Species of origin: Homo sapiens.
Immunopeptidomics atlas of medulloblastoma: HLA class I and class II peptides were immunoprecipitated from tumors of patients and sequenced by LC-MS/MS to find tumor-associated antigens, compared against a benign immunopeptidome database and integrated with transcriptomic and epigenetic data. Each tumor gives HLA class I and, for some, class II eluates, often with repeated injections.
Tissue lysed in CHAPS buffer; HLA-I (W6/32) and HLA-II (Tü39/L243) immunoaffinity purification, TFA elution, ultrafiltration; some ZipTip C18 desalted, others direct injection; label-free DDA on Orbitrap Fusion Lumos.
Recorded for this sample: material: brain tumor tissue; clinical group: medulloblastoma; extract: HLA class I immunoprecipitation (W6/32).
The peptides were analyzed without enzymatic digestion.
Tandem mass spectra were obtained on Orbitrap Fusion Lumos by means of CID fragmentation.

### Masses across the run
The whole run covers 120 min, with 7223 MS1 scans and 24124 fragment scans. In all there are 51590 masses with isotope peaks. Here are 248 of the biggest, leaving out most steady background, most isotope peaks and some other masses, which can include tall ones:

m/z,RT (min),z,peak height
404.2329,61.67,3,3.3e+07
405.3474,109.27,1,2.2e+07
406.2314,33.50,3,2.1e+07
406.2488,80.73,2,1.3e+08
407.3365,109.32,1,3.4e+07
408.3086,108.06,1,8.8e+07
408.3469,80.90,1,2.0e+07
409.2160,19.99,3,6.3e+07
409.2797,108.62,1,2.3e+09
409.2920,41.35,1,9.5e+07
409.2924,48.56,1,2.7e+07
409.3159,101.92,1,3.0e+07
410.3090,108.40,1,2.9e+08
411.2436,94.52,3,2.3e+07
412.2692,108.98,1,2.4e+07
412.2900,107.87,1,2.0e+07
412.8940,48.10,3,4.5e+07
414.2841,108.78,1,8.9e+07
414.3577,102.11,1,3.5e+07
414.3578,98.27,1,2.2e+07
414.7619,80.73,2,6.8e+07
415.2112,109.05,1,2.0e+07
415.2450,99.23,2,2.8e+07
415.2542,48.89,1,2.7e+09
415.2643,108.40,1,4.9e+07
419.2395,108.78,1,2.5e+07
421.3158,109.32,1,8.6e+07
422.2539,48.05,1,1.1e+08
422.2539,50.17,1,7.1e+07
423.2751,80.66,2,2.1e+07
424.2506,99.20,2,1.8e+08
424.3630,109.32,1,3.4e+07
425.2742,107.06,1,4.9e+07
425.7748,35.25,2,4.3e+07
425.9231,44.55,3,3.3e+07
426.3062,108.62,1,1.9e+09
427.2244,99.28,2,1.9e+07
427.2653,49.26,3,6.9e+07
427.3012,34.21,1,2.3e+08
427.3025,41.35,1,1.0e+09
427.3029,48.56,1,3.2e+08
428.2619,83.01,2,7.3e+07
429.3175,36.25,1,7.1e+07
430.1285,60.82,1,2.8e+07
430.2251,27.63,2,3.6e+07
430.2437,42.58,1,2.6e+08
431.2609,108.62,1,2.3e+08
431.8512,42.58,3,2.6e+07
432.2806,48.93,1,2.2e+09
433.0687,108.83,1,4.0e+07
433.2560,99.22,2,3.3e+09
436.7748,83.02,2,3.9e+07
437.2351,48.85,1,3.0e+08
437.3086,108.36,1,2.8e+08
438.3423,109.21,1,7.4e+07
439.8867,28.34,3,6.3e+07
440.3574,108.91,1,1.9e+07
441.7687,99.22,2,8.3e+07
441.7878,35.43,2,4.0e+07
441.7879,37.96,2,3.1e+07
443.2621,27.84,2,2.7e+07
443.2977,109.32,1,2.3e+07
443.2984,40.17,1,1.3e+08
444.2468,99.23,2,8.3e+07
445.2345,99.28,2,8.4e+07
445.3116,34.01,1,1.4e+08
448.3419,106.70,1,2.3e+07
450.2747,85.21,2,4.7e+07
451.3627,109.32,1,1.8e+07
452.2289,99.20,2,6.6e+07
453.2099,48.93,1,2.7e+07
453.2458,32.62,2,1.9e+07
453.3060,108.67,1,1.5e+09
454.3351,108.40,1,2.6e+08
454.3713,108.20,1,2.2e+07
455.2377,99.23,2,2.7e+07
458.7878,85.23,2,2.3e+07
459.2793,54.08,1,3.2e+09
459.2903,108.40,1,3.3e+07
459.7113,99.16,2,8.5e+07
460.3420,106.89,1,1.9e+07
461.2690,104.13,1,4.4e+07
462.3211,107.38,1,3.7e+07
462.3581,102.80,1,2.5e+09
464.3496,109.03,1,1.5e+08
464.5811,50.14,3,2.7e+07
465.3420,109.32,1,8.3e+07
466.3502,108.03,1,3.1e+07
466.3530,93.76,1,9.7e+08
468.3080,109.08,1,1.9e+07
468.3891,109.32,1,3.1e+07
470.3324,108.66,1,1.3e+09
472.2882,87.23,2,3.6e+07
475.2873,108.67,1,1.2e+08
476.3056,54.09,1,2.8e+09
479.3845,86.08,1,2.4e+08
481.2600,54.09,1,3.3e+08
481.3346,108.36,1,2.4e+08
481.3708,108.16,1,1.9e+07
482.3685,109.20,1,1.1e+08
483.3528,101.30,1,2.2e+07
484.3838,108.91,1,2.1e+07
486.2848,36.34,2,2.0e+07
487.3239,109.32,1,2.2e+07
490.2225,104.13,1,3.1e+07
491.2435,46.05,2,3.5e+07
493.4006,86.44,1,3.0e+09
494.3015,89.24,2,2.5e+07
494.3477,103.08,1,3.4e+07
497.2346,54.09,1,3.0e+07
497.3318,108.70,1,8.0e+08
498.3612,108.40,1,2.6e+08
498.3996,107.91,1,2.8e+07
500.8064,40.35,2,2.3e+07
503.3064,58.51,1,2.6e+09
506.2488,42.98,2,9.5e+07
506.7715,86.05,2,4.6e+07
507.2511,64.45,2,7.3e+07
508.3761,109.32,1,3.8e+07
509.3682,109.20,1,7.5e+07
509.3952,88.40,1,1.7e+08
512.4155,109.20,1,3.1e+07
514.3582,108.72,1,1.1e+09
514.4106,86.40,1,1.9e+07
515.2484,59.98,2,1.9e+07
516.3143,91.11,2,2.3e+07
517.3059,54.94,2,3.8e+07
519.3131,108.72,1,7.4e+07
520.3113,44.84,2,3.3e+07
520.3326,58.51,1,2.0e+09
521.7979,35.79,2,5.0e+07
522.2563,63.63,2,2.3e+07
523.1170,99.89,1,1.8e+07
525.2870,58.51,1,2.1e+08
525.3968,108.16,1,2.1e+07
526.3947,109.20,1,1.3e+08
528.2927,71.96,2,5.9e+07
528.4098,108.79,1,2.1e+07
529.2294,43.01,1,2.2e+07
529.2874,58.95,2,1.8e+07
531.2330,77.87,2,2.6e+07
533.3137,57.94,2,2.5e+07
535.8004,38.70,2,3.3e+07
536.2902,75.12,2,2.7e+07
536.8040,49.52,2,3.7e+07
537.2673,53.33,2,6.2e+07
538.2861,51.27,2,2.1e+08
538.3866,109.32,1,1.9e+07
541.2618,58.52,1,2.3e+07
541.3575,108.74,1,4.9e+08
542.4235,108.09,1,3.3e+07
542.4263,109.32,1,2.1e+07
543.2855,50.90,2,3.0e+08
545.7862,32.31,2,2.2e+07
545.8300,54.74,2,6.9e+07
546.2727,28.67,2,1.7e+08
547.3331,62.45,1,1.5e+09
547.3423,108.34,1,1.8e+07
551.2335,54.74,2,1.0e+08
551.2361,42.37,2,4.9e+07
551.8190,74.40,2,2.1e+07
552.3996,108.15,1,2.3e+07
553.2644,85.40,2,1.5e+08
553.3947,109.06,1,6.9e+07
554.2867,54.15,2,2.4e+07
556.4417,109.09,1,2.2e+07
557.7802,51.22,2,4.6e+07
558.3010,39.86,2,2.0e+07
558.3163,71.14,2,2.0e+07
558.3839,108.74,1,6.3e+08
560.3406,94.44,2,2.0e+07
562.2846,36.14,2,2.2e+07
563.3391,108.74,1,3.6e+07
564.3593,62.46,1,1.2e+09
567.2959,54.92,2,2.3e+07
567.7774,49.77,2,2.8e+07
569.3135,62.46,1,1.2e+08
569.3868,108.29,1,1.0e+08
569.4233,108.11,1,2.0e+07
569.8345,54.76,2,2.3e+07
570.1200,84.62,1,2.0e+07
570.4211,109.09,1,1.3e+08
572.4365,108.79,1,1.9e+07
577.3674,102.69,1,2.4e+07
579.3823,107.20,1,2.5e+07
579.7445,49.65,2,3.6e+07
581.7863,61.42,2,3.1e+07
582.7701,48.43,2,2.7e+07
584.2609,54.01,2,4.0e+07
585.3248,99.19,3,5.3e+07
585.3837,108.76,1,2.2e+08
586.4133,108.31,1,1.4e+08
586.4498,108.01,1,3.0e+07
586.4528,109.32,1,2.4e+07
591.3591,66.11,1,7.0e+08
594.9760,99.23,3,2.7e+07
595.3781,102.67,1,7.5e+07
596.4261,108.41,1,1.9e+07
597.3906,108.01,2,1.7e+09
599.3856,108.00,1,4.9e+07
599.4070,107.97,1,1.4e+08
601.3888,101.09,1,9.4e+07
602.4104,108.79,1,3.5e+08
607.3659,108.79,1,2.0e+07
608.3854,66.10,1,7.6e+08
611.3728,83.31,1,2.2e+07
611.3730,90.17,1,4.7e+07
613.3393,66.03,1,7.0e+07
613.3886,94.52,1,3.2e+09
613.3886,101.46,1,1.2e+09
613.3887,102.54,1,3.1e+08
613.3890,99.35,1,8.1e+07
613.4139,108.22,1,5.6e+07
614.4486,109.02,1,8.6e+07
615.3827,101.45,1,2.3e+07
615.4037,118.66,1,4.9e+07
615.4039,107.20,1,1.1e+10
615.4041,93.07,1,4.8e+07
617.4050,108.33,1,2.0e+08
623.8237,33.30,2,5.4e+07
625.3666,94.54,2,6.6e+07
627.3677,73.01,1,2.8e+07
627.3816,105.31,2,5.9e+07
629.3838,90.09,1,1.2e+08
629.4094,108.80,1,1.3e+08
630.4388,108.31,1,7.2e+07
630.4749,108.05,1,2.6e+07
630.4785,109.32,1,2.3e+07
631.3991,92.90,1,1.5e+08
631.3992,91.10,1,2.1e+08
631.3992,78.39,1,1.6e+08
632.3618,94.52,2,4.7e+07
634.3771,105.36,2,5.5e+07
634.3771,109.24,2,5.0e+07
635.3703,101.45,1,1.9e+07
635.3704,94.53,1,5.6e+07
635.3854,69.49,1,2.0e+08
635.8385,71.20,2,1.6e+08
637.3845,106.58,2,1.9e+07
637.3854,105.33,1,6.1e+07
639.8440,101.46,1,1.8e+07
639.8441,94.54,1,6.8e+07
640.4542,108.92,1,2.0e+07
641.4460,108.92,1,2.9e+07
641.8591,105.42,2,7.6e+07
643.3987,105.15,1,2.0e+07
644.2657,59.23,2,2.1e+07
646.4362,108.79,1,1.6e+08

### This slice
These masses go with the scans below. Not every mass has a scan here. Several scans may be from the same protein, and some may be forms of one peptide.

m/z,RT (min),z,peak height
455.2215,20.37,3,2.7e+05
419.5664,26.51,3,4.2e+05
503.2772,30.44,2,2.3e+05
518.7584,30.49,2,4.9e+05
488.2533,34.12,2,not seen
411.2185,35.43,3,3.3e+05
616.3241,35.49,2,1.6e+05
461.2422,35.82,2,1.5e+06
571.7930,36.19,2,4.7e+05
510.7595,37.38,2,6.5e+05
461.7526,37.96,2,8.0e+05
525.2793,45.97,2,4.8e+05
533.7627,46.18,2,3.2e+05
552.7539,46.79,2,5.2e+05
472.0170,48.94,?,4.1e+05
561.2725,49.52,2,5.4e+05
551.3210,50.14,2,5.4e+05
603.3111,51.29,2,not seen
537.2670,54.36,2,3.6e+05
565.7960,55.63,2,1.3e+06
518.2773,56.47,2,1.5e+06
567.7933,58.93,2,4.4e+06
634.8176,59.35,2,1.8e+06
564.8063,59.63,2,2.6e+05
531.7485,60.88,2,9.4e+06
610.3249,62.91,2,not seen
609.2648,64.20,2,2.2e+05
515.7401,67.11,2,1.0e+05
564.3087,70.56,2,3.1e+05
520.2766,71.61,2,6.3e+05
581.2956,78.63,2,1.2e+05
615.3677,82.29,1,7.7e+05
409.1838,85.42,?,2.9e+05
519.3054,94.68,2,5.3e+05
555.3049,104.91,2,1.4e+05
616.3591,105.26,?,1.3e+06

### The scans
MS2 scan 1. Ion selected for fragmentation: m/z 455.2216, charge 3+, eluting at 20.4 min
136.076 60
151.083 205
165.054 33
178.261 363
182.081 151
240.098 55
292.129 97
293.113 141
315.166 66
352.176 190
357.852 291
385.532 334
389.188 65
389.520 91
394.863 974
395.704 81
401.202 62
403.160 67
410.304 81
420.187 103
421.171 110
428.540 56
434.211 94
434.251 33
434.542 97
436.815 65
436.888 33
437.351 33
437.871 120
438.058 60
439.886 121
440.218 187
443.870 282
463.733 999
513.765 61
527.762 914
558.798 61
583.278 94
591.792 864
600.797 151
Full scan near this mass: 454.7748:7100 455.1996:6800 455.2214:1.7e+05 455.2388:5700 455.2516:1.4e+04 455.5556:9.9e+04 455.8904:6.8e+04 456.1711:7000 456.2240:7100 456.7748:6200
Ions assigned: 136.076: immonium Y, 182.081: y1, 292.129: y2-H2O, 293.113: y2-NH3, 420.187: y3-H2O, 421.171: y3-NH3, 463.733: b7^2, 527.762: b8^2, 583.278: b9-NH3^2, 591.792: b9^2
Leading candidate: REAFREHQQY, probable, 90%

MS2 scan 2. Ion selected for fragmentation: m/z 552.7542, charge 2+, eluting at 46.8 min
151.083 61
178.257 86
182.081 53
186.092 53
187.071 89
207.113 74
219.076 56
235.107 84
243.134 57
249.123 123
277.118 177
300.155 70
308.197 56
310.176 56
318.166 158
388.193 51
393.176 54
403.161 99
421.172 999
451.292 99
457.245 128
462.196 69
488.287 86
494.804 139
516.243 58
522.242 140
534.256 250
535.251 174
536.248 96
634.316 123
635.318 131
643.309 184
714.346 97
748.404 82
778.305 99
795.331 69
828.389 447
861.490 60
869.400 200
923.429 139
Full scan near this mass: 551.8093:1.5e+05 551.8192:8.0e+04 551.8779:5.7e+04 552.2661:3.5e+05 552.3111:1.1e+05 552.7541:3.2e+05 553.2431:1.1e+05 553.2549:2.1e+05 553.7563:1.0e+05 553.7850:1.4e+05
Ions assigned: 182.081: y1, 249.123: a2, 277.118: b2, 310.176: y2, 457.245: y3, 462.196: b4, 643.309: y5, 714.346: y6, 778.305: b7-NH3, 795.331: b7, 828.389: y7, 923.429: b8
Leading candidate: FENAGEFKY, secure, 99%

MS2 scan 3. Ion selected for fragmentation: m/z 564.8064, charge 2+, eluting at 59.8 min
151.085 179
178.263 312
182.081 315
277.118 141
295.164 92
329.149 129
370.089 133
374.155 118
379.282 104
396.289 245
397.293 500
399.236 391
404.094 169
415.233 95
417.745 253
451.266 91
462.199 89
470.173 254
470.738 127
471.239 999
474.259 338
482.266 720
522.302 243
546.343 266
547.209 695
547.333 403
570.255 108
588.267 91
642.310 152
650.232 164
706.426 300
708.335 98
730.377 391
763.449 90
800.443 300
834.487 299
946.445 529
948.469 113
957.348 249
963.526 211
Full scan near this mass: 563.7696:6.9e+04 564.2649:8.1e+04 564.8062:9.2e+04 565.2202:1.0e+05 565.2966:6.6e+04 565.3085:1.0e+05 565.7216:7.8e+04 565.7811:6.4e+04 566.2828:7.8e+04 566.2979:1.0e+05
Ions assigned: 277.118: y2-H2O, 399.236: b3, 417.745: b8^2, 482.266: b9^2, 706.426: b6, 730.377: y7, 763.449: b7, 834.487: b8, 963.526: b9
Leading candidate: RELPPLGAEF, secure, 99%

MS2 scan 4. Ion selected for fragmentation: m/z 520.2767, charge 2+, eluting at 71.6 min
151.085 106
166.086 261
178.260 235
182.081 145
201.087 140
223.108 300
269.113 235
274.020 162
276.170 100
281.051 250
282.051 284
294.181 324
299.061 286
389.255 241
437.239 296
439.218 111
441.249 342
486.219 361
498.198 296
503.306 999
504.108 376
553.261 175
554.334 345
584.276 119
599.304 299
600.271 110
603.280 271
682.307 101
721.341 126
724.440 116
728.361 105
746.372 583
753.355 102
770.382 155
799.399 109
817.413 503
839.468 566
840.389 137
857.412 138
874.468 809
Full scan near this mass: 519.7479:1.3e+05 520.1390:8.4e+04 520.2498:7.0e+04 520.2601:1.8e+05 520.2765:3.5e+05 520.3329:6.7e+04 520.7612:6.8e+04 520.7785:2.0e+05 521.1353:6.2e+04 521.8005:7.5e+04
Ions assigned: 166.086: y1, 201.087: b2, 276.170: y2-H2O, 294.181: y2, 389.255: internal LFK, 441.249: y3, 486.219: b5, 554.334: y4, 599.304: b6, 724.440: y6, 728.361: b7-H2O, 746.372: b7, 839.468: y7, 874.468: b8
Leading candidate: AEDGLLFKF, secure, 99%
Looks chimeric with: NEVIM[Oxidation]TIGF/2 at m/z 520.26, with 223.108: y2, 437.239: y4, 584.276: y5, 603.280: b5, 817.413: b7

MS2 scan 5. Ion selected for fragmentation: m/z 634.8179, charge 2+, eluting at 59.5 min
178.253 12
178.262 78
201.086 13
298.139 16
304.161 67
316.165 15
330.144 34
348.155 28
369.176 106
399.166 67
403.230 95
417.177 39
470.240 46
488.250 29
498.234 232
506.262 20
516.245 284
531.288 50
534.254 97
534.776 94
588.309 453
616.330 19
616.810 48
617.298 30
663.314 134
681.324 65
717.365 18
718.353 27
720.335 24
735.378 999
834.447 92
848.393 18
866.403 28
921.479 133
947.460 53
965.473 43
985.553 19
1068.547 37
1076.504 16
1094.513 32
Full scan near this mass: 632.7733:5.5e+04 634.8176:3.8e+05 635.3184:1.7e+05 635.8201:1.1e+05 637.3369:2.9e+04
Ions assigned: 201.086: b2, 304.161: y2, 330.144: b3-H2O, 348.155: b3, 403.230: y3, 417.177: b4-H2O, 506.262: a5, 516.245: b5-H2O, 531.288: y4, 534.254: b5, 534.776: y9^2, 588.309: y5, 663.314: b6-H2O, 681.324: b6, 717.365: y6-H2O, 718.353: y6-NH3, 720.335: b7-H2O, 735.378: y6, 834.447: y7, 848.393: b8-H2O, 866.403: b8, 921.479: y8, 947.460: b9-H2O, 965.473: b9, 1068.547: y9, 1076.504: b10-H2O, 1094.513: b10
Leading candidate: EAFSVFGQVER, secure, 99%

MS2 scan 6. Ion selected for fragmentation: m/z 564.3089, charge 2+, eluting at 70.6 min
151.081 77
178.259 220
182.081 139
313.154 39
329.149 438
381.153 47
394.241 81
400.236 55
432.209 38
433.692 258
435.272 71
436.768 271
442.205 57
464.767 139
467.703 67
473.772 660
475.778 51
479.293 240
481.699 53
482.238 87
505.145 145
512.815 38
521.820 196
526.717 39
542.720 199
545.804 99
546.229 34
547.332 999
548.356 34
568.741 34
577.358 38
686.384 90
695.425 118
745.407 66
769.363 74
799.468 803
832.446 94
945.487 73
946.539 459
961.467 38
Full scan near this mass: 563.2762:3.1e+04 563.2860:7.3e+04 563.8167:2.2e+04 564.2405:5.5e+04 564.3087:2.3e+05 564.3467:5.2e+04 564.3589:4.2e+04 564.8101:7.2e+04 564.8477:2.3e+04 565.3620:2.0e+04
Ions assigned: -
Leading candidate: no peptide assigned

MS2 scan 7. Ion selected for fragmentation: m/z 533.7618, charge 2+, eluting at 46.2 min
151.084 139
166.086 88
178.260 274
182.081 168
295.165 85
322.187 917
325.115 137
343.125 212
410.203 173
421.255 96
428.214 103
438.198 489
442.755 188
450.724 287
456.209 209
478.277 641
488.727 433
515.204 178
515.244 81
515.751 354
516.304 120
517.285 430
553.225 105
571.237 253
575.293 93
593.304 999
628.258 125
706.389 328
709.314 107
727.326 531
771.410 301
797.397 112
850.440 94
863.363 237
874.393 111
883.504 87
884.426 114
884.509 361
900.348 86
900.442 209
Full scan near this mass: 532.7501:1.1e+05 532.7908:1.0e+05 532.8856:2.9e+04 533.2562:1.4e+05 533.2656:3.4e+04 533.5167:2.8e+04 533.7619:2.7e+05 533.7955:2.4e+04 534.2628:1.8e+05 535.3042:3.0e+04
Ions assigned: 322.187: y2, 343.125: b4-H2O, 421.255: y3, 456.209: b5-H2O, 478.277: y4, 571.237: b6-H2O, 575.293: y5-H2O, 593.304: y5, 628.258: b7-H2O, 706.389: y6, 727.326: b8-H2O, 850.440: y8, 874.393: b9-H2O
Leading candidate: ESGSLDGVFR, secure, 99%

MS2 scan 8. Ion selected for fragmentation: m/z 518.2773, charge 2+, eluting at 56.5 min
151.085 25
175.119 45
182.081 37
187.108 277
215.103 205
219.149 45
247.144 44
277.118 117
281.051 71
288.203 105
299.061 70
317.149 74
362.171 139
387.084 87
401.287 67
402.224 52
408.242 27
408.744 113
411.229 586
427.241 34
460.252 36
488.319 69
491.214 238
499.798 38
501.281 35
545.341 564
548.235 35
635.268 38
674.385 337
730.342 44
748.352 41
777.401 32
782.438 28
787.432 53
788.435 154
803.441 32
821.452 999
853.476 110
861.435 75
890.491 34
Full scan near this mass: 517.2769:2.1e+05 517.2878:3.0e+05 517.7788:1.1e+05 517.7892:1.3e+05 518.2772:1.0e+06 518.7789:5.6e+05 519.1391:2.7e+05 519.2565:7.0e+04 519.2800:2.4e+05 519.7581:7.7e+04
Ions assigned: 175.119: y1, 187.108: a2, 215.103: b2, 219.149: internal VF-CO, 247.144: internal VF, 277.118: internal FE, 288.203: y2, 362.171: b3, 401.287: y3, 402.224: y7-H2O^2, 411.229: y7^2, 488.319: y4, 491.214: b4, 545.341: y5, 548.235: b5, 635.268: b6, 674.385: y6, 730.342: b7-H2O, 748.352: b7, 803.441: y7-H2O, 821.452: y7, 861.435: b8
Leading candidate: DVFEGSIIR, secure, 99%

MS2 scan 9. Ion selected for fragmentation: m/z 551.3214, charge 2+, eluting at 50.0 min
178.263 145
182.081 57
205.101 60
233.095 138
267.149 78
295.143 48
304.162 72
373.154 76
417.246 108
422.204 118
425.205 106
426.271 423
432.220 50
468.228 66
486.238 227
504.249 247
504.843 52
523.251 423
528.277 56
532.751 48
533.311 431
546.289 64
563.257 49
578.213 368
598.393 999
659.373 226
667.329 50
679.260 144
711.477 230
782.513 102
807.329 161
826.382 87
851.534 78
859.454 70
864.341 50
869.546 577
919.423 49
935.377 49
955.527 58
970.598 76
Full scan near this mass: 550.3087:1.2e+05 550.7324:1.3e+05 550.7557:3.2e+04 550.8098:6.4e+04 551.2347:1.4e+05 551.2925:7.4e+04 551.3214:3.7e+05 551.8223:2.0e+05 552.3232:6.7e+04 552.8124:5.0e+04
Ions assigned: 205.101: a2, 233.095: b2, 373.154: b4-H2O, 426.271: y8-H2O^2, 486.238: b5-H2O, 504.249: b5, 598.393: y5, 711.477: y6, 782.513: y7, 851.534: y8-H2O, 869.546: y8, 955.527: b9, 970.598: y9
Leading candidate: MTSALPIIQK, secure, 99%

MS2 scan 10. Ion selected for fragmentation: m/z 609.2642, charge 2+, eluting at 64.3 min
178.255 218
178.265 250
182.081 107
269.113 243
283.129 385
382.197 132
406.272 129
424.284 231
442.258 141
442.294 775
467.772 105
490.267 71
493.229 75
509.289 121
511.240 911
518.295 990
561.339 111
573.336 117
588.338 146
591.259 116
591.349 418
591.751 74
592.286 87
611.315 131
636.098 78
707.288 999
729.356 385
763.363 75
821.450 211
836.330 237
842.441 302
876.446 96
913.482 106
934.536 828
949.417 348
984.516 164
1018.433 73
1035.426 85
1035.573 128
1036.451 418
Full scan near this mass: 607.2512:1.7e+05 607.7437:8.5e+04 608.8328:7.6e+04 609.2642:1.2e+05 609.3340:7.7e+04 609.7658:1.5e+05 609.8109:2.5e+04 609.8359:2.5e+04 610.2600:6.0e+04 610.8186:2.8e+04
Ions assigned: 182.081: y1, 269.113: y2, 382.197: y3, 493.229: y4-H2O, 511.240: y4, 707.288: b6, 836.330: b7, 949.417: b8, 1018.433: b9-H2O, 1036.451: b9
Leading candidate: FESDEVELSY, probable, 90%
Looks chimeric with: FSAAIDYYLR/2 at m/z 609.81, with 490.267: b5, 729.356: y5, 842.441: y6, 913.482: y7, 984.516: y8

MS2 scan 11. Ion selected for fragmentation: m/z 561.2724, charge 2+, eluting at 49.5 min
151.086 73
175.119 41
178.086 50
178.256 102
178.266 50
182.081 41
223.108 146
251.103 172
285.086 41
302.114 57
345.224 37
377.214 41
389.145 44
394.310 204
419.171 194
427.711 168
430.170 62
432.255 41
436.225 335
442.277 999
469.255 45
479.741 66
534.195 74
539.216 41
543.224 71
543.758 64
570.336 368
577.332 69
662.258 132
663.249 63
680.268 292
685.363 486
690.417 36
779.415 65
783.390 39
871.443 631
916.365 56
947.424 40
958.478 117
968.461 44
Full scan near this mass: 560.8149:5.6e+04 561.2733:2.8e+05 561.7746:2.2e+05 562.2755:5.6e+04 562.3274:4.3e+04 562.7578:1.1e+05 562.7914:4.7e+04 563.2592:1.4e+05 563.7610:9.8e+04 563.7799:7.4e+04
Ions assigned: 175.119: y1, 223.108: a2, 251.103: b2, 302.114: internal WD, 345.224: y3, 389.145: internal SWD, 419.171: b3-H2O, 427.711: y7-NH3^2, 430.170: internal WDQ, 436.225: y7^2, 442.277: y4, 479.741: y8^2, 534.195: b4-H2O, 570.336: y5, 662.258: b5-H2O, 680.268: b5, 685.363: y6, 871.443: y7, 947.424: b8, 958.478: y8
Leading candidate: YSWDQPGLR, secure, 99%

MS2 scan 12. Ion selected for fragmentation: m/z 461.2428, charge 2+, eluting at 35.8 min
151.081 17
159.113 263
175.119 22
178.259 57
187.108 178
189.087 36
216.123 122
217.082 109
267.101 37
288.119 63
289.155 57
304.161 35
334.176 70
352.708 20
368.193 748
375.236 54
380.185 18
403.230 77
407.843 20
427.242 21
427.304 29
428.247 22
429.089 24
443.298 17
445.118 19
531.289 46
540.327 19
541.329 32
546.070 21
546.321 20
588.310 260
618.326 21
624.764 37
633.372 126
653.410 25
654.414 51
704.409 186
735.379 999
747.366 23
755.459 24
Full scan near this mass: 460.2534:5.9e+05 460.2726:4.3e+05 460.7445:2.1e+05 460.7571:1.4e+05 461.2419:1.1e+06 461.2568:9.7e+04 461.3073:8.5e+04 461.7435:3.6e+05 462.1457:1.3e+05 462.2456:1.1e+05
Against scan 5, this peptide measures about 347.15 Da lighter. Shared peaks include scan 5's y2, y3, y4, y5 and y6. Moved by the same mass: that scan's b5 to 187.108 (b2 here), b6 to 334.176 (b3 here), b9 to 618.326 (b6 here), b10 to 747.366 (b7 here).
Ions assigned: 159.113: a2, 175.119: y1, 187.108: b2, 304.161: y2, 334.176: b3, 368.193: y6^2, 403.230: y3, 531.289: y4, 588.310: y5, 618.326: b6, 735.379: y6, 747.366: b7
Leading candidate: SVFGQVER, secure, 99%

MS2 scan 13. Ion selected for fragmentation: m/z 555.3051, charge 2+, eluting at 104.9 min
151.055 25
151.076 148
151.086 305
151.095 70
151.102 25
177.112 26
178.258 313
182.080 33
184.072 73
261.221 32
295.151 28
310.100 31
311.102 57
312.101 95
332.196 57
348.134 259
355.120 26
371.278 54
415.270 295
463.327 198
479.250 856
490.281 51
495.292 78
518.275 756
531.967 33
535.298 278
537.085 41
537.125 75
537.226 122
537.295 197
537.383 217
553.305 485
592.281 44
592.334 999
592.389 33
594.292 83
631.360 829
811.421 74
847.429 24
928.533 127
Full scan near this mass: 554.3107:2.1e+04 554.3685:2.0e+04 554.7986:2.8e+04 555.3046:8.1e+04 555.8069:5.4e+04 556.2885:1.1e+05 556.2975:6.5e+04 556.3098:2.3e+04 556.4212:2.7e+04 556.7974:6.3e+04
Ions assigned: 182.080: y1, 332.196: b3, 479.250: y4, 490.281: a4, 518.275: b4, 592.334: y5, 631.360: b5, 928.533: b8
Leading candidate: AFLWLPSLY, secure, 99%

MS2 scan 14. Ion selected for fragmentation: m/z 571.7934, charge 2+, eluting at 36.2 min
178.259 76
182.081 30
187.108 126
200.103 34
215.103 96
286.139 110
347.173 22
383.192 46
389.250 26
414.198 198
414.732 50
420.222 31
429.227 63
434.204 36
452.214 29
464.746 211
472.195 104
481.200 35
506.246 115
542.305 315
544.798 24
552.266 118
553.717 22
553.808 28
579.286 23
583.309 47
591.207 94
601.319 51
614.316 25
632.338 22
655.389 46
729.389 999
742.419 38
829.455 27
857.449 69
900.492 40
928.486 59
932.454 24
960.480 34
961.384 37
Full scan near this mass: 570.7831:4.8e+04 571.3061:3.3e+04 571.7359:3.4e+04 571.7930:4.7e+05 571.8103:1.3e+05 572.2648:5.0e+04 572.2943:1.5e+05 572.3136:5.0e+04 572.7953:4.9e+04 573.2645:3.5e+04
Ions assigned: 187.108: a2, 200.103: internal AQ, 215.103: b2, 286.139: b3, 389.250: y3, 414.198: b4, 420.222: y7-H2O^2, 429.227: y7^2, 464.746: y8^2, 506.246: b9^2, 632.338: y5, 729.389: y6, 857.449: y7, 928.486: y8
Leading candidate: DVAQPDQTRI, secure, 99%
Looks chimeric with: EIASSLPAAQR/2 at m/z 571.81, with 542.305: y5, 601.319: b6, 655.389: y6, 742.419: y7, 829.455: y8, 900.492: y9

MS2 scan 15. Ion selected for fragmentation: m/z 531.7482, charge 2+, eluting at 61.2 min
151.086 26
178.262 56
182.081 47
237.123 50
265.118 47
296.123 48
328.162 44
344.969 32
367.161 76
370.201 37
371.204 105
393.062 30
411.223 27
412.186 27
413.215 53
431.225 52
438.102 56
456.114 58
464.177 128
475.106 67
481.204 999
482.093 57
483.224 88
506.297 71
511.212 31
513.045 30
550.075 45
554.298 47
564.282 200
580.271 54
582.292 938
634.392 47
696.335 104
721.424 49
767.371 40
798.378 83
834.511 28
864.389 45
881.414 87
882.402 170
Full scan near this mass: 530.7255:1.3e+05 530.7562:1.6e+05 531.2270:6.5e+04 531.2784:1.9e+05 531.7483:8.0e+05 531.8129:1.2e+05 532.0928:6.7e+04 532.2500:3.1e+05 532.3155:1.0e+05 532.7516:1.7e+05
Ions assigned: 182.081: y1, 237.123: a2, 265.118: b2, 296.123: y2, 367.161: y3, 412.186: b3, 464.177: y4-NH3, 481.204: y4, 483.224: b4, 554.298: a5, 564.282: b5-H2O, 580.271: y5, 582.292: b5, 696.335: b6, 767.371: b7, 798.378: y7, 864.389: b8-NH3, 881.414: b8
Leading candidate: TYFAVNANY, secure, 99%

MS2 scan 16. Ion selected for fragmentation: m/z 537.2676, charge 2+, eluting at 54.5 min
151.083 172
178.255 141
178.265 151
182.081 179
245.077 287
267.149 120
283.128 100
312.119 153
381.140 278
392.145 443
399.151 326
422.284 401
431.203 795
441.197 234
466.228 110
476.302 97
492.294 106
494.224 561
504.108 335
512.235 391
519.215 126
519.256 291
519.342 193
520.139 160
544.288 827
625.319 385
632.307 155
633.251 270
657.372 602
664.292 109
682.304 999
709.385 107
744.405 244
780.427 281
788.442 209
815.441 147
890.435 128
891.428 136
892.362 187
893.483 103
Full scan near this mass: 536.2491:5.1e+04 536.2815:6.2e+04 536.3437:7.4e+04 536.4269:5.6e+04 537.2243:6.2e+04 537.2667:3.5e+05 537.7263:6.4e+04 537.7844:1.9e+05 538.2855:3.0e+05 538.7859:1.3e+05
Ions assigned: 312.119: b3-H2O, 399.151: b4-H2O, 431.203: y3, 492.294: internal LLHQ, 512.235: b5-H2O, 544.288: y4, 625.319: b6-H2O, 657.372: y5, 744.405: y6, 815.441: y7, 890.435: b8-H2O, 891.428: b8-NH3
Leading candidate: EEASLLHQF, secure, 99%

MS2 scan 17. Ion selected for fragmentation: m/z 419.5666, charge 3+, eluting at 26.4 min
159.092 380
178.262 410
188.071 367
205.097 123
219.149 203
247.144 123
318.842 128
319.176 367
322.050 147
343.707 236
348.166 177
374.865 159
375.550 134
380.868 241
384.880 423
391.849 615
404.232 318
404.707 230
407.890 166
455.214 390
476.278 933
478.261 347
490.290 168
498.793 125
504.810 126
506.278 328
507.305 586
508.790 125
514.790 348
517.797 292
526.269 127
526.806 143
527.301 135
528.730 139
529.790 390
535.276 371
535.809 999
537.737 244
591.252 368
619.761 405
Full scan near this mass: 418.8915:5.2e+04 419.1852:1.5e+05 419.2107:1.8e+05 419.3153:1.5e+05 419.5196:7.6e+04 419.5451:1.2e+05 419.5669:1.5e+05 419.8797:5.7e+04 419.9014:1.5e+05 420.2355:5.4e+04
Ions assigned: 159.092: immonium W, 205.097: y1, 343.707: y5-NH3^2, 476.278: b8^2, 498.793: y8-NH3^2, 507.305: y8^2, 517.797: b9-H2O^2, 526.806: b9^2
Leading candidate: NEGRPRIKTW, probable, 90%

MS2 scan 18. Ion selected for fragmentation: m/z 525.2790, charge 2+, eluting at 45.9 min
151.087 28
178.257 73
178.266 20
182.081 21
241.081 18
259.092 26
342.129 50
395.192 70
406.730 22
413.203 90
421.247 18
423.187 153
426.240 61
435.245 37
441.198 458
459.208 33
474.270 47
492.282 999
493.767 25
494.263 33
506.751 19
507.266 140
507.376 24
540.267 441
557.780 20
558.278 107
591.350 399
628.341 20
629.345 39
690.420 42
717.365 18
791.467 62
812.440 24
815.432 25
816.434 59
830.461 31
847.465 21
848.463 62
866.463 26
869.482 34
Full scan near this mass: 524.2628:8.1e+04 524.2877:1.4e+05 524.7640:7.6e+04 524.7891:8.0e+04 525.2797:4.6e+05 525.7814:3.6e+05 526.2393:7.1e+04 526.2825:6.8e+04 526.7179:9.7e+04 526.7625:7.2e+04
Ions assigned: 241.081: b2-H2O, 259.092: b2, 342.129: b3-H2O, 441.198: b4-H2O, 459.208: b4, 474.270: y4-H2O, 492.282: y4, 540.267: b5-H2O, 558.278: b5, 591.350: y5, 690.420: y6, 791.467: y7, 866.463: b8-H2O
Leading candidate: EETVVPKTF, secure, 99%

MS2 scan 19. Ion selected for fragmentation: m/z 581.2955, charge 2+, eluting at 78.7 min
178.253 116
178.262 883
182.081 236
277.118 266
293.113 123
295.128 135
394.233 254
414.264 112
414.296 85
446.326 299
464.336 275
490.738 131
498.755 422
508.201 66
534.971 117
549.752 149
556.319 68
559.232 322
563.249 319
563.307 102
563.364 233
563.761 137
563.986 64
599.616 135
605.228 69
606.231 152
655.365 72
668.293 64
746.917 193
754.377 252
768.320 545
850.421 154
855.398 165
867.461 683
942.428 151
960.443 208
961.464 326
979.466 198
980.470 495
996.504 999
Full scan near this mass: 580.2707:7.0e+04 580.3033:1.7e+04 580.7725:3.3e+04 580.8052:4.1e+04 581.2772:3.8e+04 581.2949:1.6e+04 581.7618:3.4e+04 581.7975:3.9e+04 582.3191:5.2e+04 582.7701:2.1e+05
Ions assigned: 277.118: y2-H2O, 295.128: y2, 498.755: b8^2, 754.377: b6, 867.461: b7, 961.464: y7, 996.504: b8
Leading candidate: SIKDYFLEF, secure, 99%

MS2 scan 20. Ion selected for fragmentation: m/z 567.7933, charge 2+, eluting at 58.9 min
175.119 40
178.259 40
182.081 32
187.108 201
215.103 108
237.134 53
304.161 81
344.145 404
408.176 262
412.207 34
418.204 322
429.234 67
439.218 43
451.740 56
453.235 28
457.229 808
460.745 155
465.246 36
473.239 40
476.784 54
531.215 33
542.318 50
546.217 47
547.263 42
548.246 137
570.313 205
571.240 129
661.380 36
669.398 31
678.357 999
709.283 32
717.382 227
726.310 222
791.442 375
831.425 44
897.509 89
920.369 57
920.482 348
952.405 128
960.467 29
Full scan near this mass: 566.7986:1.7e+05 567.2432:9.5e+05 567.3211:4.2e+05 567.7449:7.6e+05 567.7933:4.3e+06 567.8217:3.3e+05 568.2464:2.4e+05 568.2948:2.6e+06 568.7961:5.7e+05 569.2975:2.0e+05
Ions assigned: 175.119: y1, 187.108: a2, 215.103: b2, 304.161: y2, 344.145: b3, 418.204: y3, 429.234: a4, 439.218: b4-H2O, 451.740: y7-H2O^2, 457.229: b4, 460.745: y7^2, 542.318: a5, 547.263: y4-H2O, 548.246: y4-NH3, 570.313: b5, 678.357: y5, 717.382: b6, 791.442: y6, 831.425: b7, 920.482: y7, 960.467: b8
Leading candidate: DVEIIFNER, secure, 99%
Looks chimeric with: NVADYYPEY/2 at m/z 567.24, with 182.081: y1, 408.176: y3, 571.240: y4, 726.310: b6, 920.369: y7, 952.405: b8

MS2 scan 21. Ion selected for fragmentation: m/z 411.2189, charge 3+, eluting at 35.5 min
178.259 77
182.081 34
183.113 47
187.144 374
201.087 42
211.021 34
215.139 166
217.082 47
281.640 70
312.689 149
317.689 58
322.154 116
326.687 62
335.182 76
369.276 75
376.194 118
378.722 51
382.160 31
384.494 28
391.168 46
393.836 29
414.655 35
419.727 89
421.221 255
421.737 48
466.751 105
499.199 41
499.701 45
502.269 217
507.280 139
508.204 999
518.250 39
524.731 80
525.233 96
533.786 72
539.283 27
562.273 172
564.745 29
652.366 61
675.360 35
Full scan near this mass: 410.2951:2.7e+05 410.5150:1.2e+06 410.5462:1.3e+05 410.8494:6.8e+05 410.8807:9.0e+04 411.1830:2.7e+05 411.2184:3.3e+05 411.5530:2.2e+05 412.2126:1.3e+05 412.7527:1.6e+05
Ions assigned: 281.640: y4^2, 326.687: b6-H2O^2, 335.182: y8^3, 376.194: y3, 419.727: b7-H2O^2, 466.751: y7^2, 502.269: y8^2, 539.283: b5-H2O, 562.273: y4, 652.366: b6-H2O, 675.360: y5
Leading candidate: EVAEKIWSNR, secure, 99%

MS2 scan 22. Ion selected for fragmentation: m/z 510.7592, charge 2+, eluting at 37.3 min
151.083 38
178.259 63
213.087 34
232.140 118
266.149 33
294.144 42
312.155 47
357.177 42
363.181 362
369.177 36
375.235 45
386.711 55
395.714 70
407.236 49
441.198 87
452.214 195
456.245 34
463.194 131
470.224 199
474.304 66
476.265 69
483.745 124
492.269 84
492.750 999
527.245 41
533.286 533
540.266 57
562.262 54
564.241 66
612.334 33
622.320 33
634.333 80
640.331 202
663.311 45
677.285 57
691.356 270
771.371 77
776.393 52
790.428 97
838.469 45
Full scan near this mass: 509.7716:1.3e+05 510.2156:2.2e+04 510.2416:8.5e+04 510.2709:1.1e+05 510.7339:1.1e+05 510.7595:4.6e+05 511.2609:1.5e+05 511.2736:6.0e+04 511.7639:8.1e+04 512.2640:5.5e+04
Ions assigned: 213.087: b2-H2O, 232.140: y2, 312.155: b3-H2O, 363.181: y3, 369.177: b4-H2O, 386.711: y8-H2O^2, 395.714: y8^2, 470.224: b5-H2O, 476.265: y4, 527.245: b6-H2O, 533.286: y5, 634.333: y6, 640.331: b7-H2O, 691.356: y7, 771.371: b8-H2O, 790.428: y8
Leading candidate: ETVGTGIMGR, secure, 99%
Looks chimeric with: NELVSTHGY/2 at m/z 510.24, with 357.177: b3, 456.245: b4, 564.241: y5, 663.311: y6, 776.393: y7

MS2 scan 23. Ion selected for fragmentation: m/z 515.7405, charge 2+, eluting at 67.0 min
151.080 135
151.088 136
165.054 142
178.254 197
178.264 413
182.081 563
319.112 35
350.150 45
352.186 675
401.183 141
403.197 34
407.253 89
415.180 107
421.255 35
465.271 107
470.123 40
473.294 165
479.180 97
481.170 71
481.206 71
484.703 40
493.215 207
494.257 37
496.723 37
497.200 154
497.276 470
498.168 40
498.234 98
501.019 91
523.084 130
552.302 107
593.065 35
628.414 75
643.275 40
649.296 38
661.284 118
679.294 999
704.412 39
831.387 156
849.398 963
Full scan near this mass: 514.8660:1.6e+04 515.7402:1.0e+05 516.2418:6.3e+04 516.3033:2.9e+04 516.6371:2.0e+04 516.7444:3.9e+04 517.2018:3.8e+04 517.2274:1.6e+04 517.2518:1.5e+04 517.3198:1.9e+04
Ions assigned: 182.081: y1, 352.186: y3, 465.271: y4, 479.180: b4, 552.302: y5, 661.284: b6-H2O, 679.294: b6, 831.387: b8-H2O, 849.398: b8
Leading candidate: FDSESIGIY, secure, 98%

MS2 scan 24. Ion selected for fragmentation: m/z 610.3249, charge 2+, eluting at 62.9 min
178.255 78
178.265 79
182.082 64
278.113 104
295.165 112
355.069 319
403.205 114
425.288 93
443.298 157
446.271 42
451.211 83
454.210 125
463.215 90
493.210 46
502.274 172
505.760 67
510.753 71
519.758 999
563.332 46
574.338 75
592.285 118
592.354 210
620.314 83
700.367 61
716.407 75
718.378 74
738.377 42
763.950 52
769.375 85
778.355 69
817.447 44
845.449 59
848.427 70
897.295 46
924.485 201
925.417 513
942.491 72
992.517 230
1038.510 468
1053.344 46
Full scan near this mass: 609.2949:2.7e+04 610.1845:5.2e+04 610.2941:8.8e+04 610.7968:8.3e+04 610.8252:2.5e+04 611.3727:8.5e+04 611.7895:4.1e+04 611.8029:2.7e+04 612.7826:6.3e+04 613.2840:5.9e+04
Ions assigned: 403.205: y3, 502.274: y4, 700.367: b6-H2O, 716.407: y6, 718.378: b6, 817.447: b7, 845.449: y7, 992.517: y8
Leading candidate: NIFETIVNNR, probable, 90%
Looks chimeric with: RMYPETFLY/2 at m/z 610.29, with 182.082: y1, 295.165: y2, 451.211: b3, 769.375: y6, 778.355: b6, 1038.510: b8

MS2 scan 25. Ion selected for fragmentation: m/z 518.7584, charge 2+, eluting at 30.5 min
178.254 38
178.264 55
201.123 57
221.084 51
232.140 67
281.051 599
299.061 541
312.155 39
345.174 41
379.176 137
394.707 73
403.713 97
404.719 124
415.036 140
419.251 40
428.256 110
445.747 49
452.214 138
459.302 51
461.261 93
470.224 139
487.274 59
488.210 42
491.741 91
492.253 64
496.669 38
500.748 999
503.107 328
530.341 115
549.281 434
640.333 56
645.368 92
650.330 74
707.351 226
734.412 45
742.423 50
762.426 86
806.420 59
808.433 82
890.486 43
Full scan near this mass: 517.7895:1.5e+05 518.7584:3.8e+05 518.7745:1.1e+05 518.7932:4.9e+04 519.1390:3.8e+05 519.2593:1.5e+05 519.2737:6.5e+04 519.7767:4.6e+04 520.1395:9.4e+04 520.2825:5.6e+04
Relative to scan 22, this peptide measures about 16.00 Da heavier. The peaks in common include that scan's y2. Moved by the same mass: that scan's y3 to 379.176, y5 to 549.281, y6 to 650.330, y7 to 707.351, y8 to 806.420.
Ions assigned: 232.140: y2, 312.155: b3-H2O, 345.174: y7-H2O^2, 379.176: y3, 394.707: y8-H2O^2, 403.713: y8^2, 470.224: b5-H2O, 549.281: y5, 640.333: b7-H2O, 650.330: y6, 707.351: y7, 742.423: y8-CH4SO, 806.420: y8
Leading candidate: ETVGTGIM[Oxidation]GR, secure, 99%

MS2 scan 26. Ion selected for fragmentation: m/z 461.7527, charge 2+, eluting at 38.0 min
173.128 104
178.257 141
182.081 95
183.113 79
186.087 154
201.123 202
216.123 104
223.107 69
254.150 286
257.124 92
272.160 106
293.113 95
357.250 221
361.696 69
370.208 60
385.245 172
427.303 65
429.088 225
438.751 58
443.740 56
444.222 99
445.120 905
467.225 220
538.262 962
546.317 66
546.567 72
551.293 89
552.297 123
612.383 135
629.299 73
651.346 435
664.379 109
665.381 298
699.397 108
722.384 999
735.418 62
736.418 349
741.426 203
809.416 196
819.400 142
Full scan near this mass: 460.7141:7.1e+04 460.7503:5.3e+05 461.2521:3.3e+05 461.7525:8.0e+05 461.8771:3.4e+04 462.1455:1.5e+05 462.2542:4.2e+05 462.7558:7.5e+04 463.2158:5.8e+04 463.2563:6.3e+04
Ions assigned: 173.128: a2, 182.081: y1, 183.113: b2-H2O, 201.123: b2, 254.150: b3-H2O, 272.160: b3, 293.113: y2-H2O, 357.250: a4, 361.696: y6^2, 385.245: b4, 467.225: y3, 538.262: y4, 612.383: b6, 651.346: y5, 722.384: y6, 741.426: b7, 809.416: y7
Leading candidate: LSALAREY, secure, 99%

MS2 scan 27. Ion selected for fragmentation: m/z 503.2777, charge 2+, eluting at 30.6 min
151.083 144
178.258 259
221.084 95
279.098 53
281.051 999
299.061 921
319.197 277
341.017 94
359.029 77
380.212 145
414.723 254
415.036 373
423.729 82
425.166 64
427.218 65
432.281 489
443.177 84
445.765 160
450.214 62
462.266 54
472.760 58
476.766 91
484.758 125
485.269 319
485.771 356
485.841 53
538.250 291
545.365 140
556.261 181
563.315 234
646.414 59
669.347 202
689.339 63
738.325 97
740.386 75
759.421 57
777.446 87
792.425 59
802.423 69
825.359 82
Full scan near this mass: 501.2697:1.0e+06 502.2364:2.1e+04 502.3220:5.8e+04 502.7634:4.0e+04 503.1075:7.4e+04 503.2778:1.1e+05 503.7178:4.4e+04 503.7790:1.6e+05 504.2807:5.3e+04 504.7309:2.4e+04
Ions assigned: 319.197: y3, 432.281: y4, 443.177: b4-H2O, 545.365: y5, 556.261: b5-H2O, 646.414: y6, 669.347: b6-H2O, 740.386: b7-H2O
Leading candidate: ETETIIATK, secure, 99%

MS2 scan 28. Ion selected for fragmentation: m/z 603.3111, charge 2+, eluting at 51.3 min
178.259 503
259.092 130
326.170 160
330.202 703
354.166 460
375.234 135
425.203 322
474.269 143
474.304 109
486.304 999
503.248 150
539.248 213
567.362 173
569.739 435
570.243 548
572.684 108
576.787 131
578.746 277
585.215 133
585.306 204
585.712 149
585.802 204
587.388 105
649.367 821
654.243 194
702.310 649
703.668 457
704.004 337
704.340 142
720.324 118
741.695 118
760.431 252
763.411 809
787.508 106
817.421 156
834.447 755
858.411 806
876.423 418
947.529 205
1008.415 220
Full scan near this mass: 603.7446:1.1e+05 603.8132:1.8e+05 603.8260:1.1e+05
Ions assigned: 259.092: b2, 330.202: y3, 354.166: b3-H2O, 425.203: b4-H2O, 474.269: y8^2, 486.304: y4, 539.248: b5-H2O, 649.367: y5, 702.310: b6-H2O, 720.324: b6, 763.411: y6, 817.421: y7-NH3, 834.447: y7, 858.411: b7-H2O, 876.423: b7, 947.529: y8
Leading candidate: EEIANYRPTL, secure, 99%

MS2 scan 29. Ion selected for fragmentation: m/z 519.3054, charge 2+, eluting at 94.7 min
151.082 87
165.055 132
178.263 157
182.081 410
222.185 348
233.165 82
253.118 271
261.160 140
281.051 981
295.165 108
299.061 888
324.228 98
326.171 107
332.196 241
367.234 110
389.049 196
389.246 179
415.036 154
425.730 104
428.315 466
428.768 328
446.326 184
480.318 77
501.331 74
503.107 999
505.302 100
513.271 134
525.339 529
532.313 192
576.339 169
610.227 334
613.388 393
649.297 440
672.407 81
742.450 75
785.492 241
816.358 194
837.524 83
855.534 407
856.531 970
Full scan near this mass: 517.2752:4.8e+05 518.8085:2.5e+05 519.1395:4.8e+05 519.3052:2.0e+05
Ions assigned: 182.081: y1, 233.165: a2, 253.118: y2, 261.160: b2, 672.407: b6, 785.492: b7, 856.531: b8
Leading candidate: LFLALNIAY, uncertain, 60% or QLIGIFLAY, outside chance, 20%
Different peptides fit this precursor.

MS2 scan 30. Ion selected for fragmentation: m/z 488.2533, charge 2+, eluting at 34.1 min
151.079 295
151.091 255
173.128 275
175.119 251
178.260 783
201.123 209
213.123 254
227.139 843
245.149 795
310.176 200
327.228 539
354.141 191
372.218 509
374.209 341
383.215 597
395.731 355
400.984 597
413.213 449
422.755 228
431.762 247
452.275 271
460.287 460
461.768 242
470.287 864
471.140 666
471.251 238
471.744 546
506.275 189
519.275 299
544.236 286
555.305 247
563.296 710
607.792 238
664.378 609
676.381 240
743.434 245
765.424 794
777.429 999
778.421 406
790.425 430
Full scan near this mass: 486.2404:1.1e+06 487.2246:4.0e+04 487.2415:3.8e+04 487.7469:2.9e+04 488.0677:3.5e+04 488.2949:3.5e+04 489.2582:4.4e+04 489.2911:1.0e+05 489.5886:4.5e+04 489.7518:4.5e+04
Ions assigned: 175.119: y1, 413.213: b4, 506.275: y4, 563.296: y5, 676.381: y6, 790.425: y7
Leading candidate: NANLGTVMR, probable, 85%

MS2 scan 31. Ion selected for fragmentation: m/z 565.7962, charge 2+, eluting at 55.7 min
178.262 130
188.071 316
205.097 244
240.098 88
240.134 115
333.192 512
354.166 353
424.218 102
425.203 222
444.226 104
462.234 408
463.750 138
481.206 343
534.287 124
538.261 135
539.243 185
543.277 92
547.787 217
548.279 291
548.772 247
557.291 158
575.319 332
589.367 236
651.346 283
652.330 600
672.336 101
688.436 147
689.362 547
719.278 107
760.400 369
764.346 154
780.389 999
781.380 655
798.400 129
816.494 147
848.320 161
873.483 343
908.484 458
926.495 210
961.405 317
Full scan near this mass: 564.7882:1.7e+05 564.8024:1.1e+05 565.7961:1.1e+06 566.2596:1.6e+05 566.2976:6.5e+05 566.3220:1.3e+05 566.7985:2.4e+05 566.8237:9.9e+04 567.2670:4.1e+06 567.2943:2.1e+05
Ions assigned: 205.097: y1, 240.098: b2-H2O, 333.192: y2, 354.166: b3-NH3, 424.218: b4-H2O, 425.203: b4-NH3, 444.226: y3-H2O, 462.234: y3, 463.750: b8^2, 538.261: b5-H2O, 539.243: b5-NH3, 575.319: y4, 651.346: b6-H2O, 652.330: b6-NH3, 672.336: y5-NH3, 689.362: y5, 760.400: y6, 780.389: b7-H2O, 781.380: b7-NH3, 798.400: b7, 873.483: y7, 908.484: b8-H2O, 926.495: b8
Leading candidate: QELANLEKW, secure, 99%

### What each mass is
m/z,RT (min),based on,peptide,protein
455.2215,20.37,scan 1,REAFREHQQY,EPSTI1
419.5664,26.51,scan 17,NEGRPRIKTW,PARP14
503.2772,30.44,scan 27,ETETIIATK,USO1
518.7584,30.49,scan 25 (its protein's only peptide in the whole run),ETVGTGIM[Oxidation]GR,INPP5B (rests on one peptide)
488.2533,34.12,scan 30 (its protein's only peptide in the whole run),NANLGTVMR,NMNAT2 (rests on one peptide)
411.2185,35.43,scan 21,EVAEKIWSNR,ARAP3
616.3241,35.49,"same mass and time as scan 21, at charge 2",EVAEKIWSNR,ARAP3
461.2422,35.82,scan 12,SVFGQVER,NONO
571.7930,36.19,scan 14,DVAQPDQTRI,FBL
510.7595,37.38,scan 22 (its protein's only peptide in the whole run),ETVGTGIMGR,INPP5B (rests on one peptide)
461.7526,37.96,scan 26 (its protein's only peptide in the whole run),LSALAREY,SPECC1L (rests on one peptide)
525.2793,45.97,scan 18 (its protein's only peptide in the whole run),EETVVPKTF,ZNF7 (rests on one peptide)
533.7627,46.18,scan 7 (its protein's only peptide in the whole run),ESGSLDGVFR,TIPARP (rests on one peptide)
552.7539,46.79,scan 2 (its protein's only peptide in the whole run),FENAGEFKY,DUSP6 (rests on one peptide)
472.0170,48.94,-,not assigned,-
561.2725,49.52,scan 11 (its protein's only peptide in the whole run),YSWDQPGLR,NDUFB8 (rests on one peptide)
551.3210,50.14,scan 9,MTSALPIIQK,PLIN2
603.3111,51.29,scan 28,EEIANYRPTL,SPTBN1
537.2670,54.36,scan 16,EEASLLHQF,SPTBN1
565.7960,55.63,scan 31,QELANLEKW,EPSTI1
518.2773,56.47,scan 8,DVFEGSIIR,MTREX
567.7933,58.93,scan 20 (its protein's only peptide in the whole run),DVEIIFNER,RBFOX1 (or a close relative) (rests on one peptide)
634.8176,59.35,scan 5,EAFSVFGQVER,NONO
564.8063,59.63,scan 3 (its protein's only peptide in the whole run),RELPPLGAEF,SOX18 (rests on one peptide)
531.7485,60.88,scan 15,TYFAVNANY,PARP14
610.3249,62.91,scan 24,NIFETIVNNR,GNA13
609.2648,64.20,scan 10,FESDEVELSY,HNRNPU
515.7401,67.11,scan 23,FDSESIGIY,MACROH2A2 (or a close relative)
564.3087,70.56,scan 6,not assigned,-
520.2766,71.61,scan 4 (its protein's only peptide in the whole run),AEDGLLFKF,SLC7A1 (rests on one peptide)
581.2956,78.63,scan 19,SIKDYFLEF,GNA13
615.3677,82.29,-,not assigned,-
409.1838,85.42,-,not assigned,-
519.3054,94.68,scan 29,LFLALNIAY (uncertain),-
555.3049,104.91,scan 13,AFLWLPSLY,ITGA2B
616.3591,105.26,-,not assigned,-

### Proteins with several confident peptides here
- Scans 1 and 31: 2 peptides of Epithelial-stromal interaction protein 1 (EPSTI1, Q96J88). These scans cover residues 86-94 and 179-188 of its 318 residues.
- Scans 5 and 12: 2 peptides of Non-POU domain-containing octamer-binding protein (NONO, Q15233). These scans cover residues 166-176 of its 471 residues.
- Scans 15 and 17: 2 peptides of Protein mono-ADP-ribosyltransferase PARP14 (PARP14, Q460N5). These scans cover residues 374-383 and 1713-1721 of its 1801 residues.
- Scans 16 and 28: 2 peptides of Spectrin beta chain, non-erythrocytic 1 (SPTBN1, Q01082). These scans cover residues 741-749 and 791-800 of its 2364 residues.
- Scans 19 and 24: 2 peptides of Guanine nucleotide-binding protein subunit alpha-13 (GNA13, Q14344). These scans cover residues 270-279 and 304-312 of its 377 residues.